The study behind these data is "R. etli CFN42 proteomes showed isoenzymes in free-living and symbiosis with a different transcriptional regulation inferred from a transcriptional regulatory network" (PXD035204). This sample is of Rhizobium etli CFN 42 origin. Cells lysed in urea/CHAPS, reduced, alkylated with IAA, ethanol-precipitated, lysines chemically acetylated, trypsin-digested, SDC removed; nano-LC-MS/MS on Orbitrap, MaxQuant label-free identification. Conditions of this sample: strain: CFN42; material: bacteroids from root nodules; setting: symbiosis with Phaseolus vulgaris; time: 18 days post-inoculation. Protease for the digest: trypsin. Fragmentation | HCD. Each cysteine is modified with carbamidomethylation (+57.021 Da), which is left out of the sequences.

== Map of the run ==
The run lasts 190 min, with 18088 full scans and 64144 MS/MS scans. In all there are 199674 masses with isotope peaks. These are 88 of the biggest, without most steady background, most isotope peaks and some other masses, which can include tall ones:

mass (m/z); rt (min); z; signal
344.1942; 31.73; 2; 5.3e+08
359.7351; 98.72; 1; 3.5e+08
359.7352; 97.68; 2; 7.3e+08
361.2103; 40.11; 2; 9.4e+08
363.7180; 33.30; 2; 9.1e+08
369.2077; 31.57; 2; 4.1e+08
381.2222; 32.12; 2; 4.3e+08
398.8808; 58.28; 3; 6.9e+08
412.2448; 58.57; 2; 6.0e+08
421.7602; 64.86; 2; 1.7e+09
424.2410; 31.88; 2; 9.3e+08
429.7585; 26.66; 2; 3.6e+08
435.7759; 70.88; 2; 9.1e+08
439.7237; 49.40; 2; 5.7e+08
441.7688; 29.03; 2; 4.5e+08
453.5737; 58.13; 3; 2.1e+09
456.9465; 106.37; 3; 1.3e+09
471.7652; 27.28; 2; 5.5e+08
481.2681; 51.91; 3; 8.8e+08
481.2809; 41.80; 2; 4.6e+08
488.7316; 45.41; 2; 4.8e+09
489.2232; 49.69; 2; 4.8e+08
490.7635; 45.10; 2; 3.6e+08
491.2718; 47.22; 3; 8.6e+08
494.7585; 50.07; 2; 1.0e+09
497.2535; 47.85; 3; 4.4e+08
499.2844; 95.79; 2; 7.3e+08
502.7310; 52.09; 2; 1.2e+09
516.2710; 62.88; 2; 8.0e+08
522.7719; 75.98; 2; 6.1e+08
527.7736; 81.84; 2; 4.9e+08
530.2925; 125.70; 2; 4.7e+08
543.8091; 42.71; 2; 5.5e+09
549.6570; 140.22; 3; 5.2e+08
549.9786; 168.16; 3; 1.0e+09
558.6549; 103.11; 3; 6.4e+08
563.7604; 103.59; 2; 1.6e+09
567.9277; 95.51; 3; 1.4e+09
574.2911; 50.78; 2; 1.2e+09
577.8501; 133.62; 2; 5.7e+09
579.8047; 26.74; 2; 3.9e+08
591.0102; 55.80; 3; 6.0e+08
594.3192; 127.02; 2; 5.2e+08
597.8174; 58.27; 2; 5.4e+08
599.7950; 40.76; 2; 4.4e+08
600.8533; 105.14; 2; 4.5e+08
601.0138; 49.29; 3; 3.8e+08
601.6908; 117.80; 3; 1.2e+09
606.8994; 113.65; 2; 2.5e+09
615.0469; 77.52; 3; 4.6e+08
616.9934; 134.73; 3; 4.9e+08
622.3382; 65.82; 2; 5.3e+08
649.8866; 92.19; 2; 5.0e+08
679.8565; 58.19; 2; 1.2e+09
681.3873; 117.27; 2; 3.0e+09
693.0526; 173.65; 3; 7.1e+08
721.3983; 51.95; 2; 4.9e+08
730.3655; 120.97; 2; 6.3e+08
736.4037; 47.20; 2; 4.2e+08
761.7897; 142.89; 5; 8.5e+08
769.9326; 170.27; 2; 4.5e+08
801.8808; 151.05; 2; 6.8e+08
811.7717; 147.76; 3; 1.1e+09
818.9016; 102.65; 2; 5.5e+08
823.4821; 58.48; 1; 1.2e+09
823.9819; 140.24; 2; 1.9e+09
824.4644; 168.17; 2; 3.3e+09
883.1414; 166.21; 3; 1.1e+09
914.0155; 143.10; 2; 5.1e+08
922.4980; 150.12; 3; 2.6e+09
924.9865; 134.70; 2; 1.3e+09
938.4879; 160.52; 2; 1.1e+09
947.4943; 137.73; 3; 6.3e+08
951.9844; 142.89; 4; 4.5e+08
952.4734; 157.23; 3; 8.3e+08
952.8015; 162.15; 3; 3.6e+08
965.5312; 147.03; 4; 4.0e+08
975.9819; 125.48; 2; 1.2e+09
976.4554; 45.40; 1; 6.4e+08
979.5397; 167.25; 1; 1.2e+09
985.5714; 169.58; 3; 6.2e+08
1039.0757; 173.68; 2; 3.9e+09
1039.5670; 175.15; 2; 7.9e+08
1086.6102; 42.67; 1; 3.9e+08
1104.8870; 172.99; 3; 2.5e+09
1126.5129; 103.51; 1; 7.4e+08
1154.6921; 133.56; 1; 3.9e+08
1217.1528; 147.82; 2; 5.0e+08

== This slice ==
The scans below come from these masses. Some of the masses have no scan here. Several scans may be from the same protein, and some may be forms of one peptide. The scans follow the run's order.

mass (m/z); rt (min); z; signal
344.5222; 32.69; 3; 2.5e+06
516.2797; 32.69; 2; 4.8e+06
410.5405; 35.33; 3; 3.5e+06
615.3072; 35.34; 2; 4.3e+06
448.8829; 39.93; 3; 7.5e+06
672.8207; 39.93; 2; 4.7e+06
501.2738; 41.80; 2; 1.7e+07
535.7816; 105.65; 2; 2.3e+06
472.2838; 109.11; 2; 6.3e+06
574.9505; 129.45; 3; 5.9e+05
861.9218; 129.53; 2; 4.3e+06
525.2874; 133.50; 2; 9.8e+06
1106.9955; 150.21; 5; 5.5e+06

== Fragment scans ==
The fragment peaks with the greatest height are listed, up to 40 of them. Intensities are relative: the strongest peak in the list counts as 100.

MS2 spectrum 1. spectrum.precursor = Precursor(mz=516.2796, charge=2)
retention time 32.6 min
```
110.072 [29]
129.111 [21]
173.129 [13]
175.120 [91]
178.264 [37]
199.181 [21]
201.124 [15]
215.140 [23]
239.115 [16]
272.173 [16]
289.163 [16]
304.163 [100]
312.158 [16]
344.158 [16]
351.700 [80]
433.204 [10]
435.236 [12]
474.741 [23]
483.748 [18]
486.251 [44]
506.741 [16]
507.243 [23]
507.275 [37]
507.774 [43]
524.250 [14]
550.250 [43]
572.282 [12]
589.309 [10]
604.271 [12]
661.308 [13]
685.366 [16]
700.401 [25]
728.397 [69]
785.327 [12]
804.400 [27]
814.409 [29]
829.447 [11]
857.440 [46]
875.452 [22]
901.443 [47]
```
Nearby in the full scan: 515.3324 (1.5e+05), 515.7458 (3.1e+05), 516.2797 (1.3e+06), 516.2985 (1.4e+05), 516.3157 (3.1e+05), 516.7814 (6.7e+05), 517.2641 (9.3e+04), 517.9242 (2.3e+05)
Shortlist:
  LSELREER (99%)
Labelled peaks: a2 at 173.129, y1 at 175.120, b2 at 201.124, y2 at 304.163, b3-18 at 312.158, y5^2 at 351.700, y3 at 433.204, precursor-18^2 at 507.275, precursor-18^2 13C at 507.774, y4-17 at 572.282, y4 at 589.309, y5-17 at 685.366, a6 at 700.401, b6 at 728.397, y6-17 at 814.409, a7 at 829.447, b7 at 857.440, y7-17 at 901.443

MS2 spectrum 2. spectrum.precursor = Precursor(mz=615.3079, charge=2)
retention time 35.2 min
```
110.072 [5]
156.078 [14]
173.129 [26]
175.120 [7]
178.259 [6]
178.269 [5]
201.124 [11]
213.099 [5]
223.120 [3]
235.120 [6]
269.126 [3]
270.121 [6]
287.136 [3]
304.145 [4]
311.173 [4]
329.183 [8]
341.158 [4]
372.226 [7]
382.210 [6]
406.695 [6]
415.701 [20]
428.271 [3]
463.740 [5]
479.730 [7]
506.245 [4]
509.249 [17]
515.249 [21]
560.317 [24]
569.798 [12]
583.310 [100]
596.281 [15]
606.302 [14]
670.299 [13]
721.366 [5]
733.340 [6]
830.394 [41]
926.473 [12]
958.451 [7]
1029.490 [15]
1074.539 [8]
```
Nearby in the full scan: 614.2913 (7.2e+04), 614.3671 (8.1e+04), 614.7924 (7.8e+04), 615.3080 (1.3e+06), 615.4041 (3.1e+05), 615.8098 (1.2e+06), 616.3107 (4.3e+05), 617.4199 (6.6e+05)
Shortlist:
  SIAGAPHSPAAGGH (99%)
Labelled peaks: imm(H) at 110.072, y1 at 156.078, a2 at 173.129, b2 at 201.124, y2 at 213.099, PH internal at 235.120, y3 at 270.121, b4-18 at 311.173, b4 at 329.183, y4 at 341.158, b5-18 at 382.210, y9-18^2 at 406.695, y9^2 at 415.701, y11^2 at 479.730, y12-18^2 at 506.245, y6 at 509.249, y12^2 at 515.249, y7 at 596.281, precursor-18^2 at 606.302, b8 at 721.366, y8 at 733.340, y9 at 830.394, y11 at 958.451, y12 at 1029.490, b13 at 1074.539

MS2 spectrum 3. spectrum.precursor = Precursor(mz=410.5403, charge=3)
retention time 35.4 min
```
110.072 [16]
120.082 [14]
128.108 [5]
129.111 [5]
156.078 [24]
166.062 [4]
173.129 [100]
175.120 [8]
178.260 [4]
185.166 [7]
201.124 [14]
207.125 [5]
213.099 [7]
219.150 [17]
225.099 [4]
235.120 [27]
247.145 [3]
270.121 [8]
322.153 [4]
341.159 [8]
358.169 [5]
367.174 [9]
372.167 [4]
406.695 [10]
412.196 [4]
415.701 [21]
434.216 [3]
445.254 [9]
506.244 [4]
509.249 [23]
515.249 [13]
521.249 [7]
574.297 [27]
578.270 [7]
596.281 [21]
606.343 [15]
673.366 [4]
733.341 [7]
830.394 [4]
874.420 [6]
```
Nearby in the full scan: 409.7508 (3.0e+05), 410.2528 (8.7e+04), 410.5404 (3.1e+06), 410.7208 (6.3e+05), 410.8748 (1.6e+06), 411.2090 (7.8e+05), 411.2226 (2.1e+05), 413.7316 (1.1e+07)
The same neutral mass as scan 2, in a different charge state and at about the same time. The peaks in common include that scan's y3, y4, y6, y7, y8, y9, y9^2 and y12^2.
Shortlist:
  SIAGAPHSPAAGGH (99%)
Labelled peaks: imm(H) at 110.072, y1 at 156.078, a2 at 173.129, b2 at 201.124, PH-28 internal at 207.125, y2 at 213.099, HS internal at 225.099, PH internal at 235.120, y3 at 270.121, PHS internal at 322.153, y4 at 341.159, y8-18^2 at 358.169, y8^2 at 367.174, y9-18^2 at 406.695, y5 at 412.196, y9^2 at 415.701, y12-18^2 at 506.244, y6 at 509.249, y12^2 at 515.249, y7-18 at 578.270, y7 at 596.281, y8 at 733.341, y9 at 830.394

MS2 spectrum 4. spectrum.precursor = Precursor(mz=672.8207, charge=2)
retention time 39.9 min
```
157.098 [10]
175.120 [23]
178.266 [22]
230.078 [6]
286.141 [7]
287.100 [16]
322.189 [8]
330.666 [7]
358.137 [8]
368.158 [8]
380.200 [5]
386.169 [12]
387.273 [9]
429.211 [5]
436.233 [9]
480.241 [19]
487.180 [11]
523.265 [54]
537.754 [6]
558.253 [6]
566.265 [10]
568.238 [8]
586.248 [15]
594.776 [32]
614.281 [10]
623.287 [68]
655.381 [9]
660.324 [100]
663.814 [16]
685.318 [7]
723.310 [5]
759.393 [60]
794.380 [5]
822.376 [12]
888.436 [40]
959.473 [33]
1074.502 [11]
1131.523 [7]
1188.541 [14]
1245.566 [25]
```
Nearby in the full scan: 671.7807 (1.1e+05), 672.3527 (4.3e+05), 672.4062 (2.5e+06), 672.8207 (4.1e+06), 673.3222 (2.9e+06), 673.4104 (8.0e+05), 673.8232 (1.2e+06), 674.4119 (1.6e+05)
Shortlist:
  VGGGDAEVHSNFR (99%)
Labelled peaks: b2 at 157.098, y1 at 175.120, GGD internal at 230.078, GGGD internal at 287.100, y2 at 322.189, b5-18 at 368.158, y6^2 at 380.200, b5 at 386.169, y3 at 436.233, y8^2 at 480.241, y4 at 523.265, y9^2 at 537.754, a7 at 558.253, y10^2 at 566.265, b7-18 at 568.238, b7 at 586.248, y11^2 at 594.776, y12-18^2 at 614.281, y12^2 at 623.287, y5 at 660.324, precursor-18^2 at 663.814, b8 at 685.318, y6 at 759.393, a9 at 794.380, b9 at 822.376, y7 at 888.436, y8 at 959.473, y9 at 1074.502, y10 at 1131.523, y11 at 1188.541, y12 at 1245.566

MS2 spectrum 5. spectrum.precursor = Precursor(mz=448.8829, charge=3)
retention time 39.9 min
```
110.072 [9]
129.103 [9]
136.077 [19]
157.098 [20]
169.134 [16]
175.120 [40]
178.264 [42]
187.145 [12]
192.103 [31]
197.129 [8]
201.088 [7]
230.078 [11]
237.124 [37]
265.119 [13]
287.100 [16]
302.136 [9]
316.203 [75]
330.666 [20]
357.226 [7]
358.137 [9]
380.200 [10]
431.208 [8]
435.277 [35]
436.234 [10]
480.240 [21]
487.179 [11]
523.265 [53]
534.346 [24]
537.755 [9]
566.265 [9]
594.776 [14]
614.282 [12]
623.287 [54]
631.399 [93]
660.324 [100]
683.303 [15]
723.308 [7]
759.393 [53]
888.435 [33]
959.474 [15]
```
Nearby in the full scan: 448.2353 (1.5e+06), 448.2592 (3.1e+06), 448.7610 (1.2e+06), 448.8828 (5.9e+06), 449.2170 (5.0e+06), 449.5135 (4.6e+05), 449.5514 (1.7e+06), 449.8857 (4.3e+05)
Same neutral mass as scan 4, in a different charge state and at about the same time. Shared peaks include that scan's y6^2, y7, y8, y8^2, y9^2, y10^2, y11^2 and y12^2.
Shortlist:
  VGGGDAEVHSNFR (99%)
Labelled peaks: imm(H) at 110.072, a2 at 129.103, b2 at 157.098, y1 at 175.120, AE internal at 201.088, GGD internal at 230.078, GGGD internal at 287.100, y5^2 at 330.666, y6^2 at 380.200, y3 at 436.234, y8^2 at 480.240, y4 at 523.265, y9^2 at 537.755, y10^2 at 566.265, y11^2 at 594.776, y12-18^2 at 614.282, y12^2 at 623.287, y5 at 660.324, y6 at 759.393, y7 at 888.435, y8 at 959.474

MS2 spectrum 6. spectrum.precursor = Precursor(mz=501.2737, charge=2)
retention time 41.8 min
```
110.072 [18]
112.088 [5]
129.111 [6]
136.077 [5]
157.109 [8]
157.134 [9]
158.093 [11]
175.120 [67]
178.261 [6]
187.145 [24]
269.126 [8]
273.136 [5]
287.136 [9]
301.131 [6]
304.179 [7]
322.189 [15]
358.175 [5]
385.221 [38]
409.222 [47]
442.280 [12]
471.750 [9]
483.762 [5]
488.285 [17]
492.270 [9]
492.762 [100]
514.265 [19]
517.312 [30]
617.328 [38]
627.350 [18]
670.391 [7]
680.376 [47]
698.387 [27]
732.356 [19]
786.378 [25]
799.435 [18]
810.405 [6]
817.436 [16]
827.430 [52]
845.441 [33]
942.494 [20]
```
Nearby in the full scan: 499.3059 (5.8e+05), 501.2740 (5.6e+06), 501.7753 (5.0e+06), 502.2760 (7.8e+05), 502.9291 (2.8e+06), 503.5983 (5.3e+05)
Shortlist:
  RLDELAER (99%)
Labelled peaks: imm(R-17) at 112.088, y1-18 at 157.109, y1-17 at 158.093, y1 at 175.120, y2-17 at 287.136, y3-17 at 358.175, b3 at 385.221, y4 at 488.285, precursor-18^2 at 492.270, precursor-17^2 at 492.762, b4 at 514.265, y5 at 617.328, b5 at 627.350, a6 at 670.391, b6-18 at 680.376, b6 at 698.387, y6 at 732.356, a7 at 799.435, b7-17 at 810.405, b7 at 827.430, y7 at 845.441

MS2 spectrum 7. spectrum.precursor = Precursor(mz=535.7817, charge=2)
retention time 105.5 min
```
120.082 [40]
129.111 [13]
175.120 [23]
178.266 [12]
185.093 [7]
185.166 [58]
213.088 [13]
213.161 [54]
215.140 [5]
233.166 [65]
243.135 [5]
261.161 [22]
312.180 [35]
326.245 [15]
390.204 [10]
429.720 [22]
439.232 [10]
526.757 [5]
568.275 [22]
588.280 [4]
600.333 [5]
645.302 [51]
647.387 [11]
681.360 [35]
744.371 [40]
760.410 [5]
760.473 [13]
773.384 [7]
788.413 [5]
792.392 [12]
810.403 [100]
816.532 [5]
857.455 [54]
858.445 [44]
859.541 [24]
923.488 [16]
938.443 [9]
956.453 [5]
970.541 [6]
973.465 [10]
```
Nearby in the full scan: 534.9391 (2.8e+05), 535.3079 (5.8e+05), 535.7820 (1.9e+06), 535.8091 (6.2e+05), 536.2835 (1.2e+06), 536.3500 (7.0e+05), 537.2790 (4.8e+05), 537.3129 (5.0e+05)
Shortlist:
  FLEIETYR (99%)
Labelled peaks: imm(F) at 120.082, y1 at 175.120, a2 at 233.166, b2 at 261.161, b3 at 390.204, y3 at 439.232, y4 at 568.275, y5 at 681.360, y6-18 at 792.392, y6 at 810.403, y7 at 923.488
Looks chimeric with: VLLVGYYSR, 2+, precursor 535.31. Ions: b2 at 213.161, b3 at 326.245, y4 at 588.280, y5 at 645.302, y6 at 744.371, y7 at 857.455, y8 at 970.541

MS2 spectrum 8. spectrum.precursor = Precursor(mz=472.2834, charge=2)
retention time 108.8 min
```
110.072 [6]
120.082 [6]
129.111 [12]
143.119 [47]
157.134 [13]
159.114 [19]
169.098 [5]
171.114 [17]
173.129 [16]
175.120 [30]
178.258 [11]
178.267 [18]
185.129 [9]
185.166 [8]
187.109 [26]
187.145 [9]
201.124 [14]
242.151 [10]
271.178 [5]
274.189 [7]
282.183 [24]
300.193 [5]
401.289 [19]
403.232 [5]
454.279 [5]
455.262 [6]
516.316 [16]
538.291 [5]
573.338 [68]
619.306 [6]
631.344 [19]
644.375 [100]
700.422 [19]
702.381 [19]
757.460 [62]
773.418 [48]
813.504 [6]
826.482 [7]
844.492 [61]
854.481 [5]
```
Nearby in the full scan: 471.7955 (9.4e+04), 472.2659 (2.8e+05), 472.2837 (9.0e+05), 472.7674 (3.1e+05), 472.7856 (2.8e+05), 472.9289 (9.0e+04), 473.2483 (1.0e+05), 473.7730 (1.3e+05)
Shortlist:
  VSLAGDLLR (99%)
Labelled peaks: LA-28 internal at 157.134, a2 at 159.114, b2-18 at 169.098, SL-28 internal at 173.129, y1 at 175.120, LA internal at 185.129, b2 at 187.109, SL internal at 201.124, LAG internal at 242.151, y2-17 at 271.178, b3-18 at 282.183, b3 at 300.193, y3 at 401.289, y4 at 516.316, y5 at 573.338, y6 at 644.375, y7 at 757.460, y8-18 at 826.482, y8 at 844.492

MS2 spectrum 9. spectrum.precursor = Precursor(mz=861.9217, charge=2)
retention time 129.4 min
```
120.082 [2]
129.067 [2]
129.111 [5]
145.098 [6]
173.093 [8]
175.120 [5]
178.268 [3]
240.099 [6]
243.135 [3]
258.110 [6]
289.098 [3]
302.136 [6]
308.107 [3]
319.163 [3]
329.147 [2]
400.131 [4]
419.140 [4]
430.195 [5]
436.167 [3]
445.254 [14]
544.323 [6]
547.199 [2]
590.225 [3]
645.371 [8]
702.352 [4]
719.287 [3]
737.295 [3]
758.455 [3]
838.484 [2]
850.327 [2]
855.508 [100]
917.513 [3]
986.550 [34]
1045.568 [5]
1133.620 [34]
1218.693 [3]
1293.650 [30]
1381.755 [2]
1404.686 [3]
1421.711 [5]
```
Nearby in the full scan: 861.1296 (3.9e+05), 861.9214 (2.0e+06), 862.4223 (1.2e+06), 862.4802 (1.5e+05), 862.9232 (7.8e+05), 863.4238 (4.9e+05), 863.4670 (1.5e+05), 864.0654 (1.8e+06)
Shortlist:
  TAEQCFMPLTVGGGVR (99%)
Labelled peaks: imm(F) at 120.082, a2 at 145.098, b2 at 173.093, y1 at 175.120, EQ-18 internal at 240.099, EQ internal at 258.110, QC internal at 289.098, b3 at 302.136, CF internal at 308.107, AEQ internal at 329.147, b4 at 430.195, QCF internal at 436.167, y5 at 445.254, y6 at 544.323, b5 at 590.225, y7 at 645.371, y13-18^2 at 702.352, b6-18 at 719.287, b6 at 737.295, y8 at 758.455, y9-17 at 838.484, b7-18 at 850.327, y9 at 855.508, y10 at 986.550, y11 at 1133.620, y12 at 1293.650, y13-17 at 1404.686, y13 at 1421.711

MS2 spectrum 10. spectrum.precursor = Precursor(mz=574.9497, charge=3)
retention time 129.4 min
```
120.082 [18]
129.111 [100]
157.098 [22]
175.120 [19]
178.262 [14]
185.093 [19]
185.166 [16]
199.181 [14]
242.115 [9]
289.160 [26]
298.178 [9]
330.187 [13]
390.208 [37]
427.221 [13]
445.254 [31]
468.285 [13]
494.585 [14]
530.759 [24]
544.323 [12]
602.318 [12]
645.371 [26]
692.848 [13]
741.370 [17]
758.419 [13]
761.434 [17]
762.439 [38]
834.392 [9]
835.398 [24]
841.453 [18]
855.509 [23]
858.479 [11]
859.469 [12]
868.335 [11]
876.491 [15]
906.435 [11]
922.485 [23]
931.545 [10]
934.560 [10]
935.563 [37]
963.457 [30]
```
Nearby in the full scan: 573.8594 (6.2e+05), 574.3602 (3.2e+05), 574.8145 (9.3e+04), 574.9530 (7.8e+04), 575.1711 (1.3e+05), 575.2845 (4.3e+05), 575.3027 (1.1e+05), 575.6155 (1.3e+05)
Same neutral mass as scan 9, in a different charge state and at about the same time. Shared peaks include scan 9's y1, y5, y6, y7 and y9.
Shortlist:
  TAEQCFMPLTVGGGVR (90%)
Labelled peaks: imm(F) at 120.082, y1 at 175.120, y5 at 445.254, y6 at 544.323, y7 at 645.371, y9 at 855.509, b7 at 868.335

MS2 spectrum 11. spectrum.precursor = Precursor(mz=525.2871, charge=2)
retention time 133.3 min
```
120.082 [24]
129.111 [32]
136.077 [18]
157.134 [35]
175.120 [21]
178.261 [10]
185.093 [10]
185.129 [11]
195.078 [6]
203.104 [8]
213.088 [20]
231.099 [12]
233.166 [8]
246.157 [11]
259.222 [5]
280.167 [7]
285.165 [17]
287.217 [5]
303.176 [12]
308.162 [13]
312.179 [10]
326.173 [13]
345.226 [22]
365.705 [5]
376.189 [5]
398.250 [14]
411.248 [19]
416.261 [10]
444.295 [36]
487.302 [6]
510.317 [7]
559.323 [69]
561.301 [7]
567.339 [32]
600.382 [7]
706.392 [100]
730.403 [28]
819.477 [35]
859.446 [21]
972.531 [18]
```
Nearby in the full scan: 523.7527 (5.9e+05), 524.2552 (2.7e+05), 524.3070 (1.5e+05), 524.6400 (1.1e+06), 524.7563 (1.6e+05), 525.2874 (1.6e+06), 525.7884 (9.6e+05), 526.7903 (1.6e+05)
Shortlist:
  ETIFDVVAR (99%)
Labelled peaks: imm(F) at 120.082, y1 at 175.120, a2 at 203.104, b2-18 at 213.088, b2 at 231.099, y2 at 246.157, y5^2 at 280.167, b3-18 at 326.173, y3 at 345.226, IFD internal at 376.189, y4 at 444.295, y5 at 559.323, y6 at 706.392, y7 at 819.477

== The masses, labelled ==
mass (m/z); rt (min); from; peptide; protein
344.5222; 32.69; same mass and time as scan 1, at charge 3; LSELREER; Hypothetical conserved protein (Q2JYZ8)
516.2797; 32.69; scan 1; LSELREER; Hypothetical conserved protein (Q2JYZ8)
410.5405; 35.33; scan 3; SIAGAPHSPAAGGH; Hypothetical conserved protein (Q2JYZ8)
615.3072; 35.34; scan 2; SIAGAPHSPAAGGH; Hypothetical conserved protein (Q2JYZ8)
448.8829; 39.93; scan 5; VGGGDAEVHSNFR; Hypothetical conserved protein (Q2JYZ8)
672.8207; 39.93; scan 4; VGGGDAEVHSNFR; Hypothetical conserved protein (Q2JYZ8)
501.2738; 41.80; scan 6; RLDELAER; Hypothetical conserved protein (Q2JYZ8)
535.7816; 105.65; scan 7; FLEIETYR; Hypothetical conserved protein (Q2JYZ8)
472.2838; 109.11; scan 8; VSLAGDLLR; Hypothetical conserved protein (Q2JYZ8)
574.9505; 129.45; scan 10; TAEQCFMPLTVGGGVR; hisF
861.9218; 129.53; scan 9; TAEQCFMPLTVGGGVR; hisF
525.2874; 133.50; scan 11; ETIFDVVAR; hisF
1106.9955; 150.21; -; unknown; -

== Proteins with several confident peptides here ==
- Scans 1, 2, 3, 4, 5, 6, 7 and 8: 6 peptides of Hypothetical conserved protein (RHE_PF00298, Q2JYZ8). These scans cover residues 142-154, 182-189, 266-273, 301-317 and 407-420 of its 420 residues.
- Scans 9, 10 and 11: 2 peptides of Imidazole glycerol phosphate synthase subunit HisF (hisF, Q2KE61). These scans cover residues 61-85 of its 262 residues.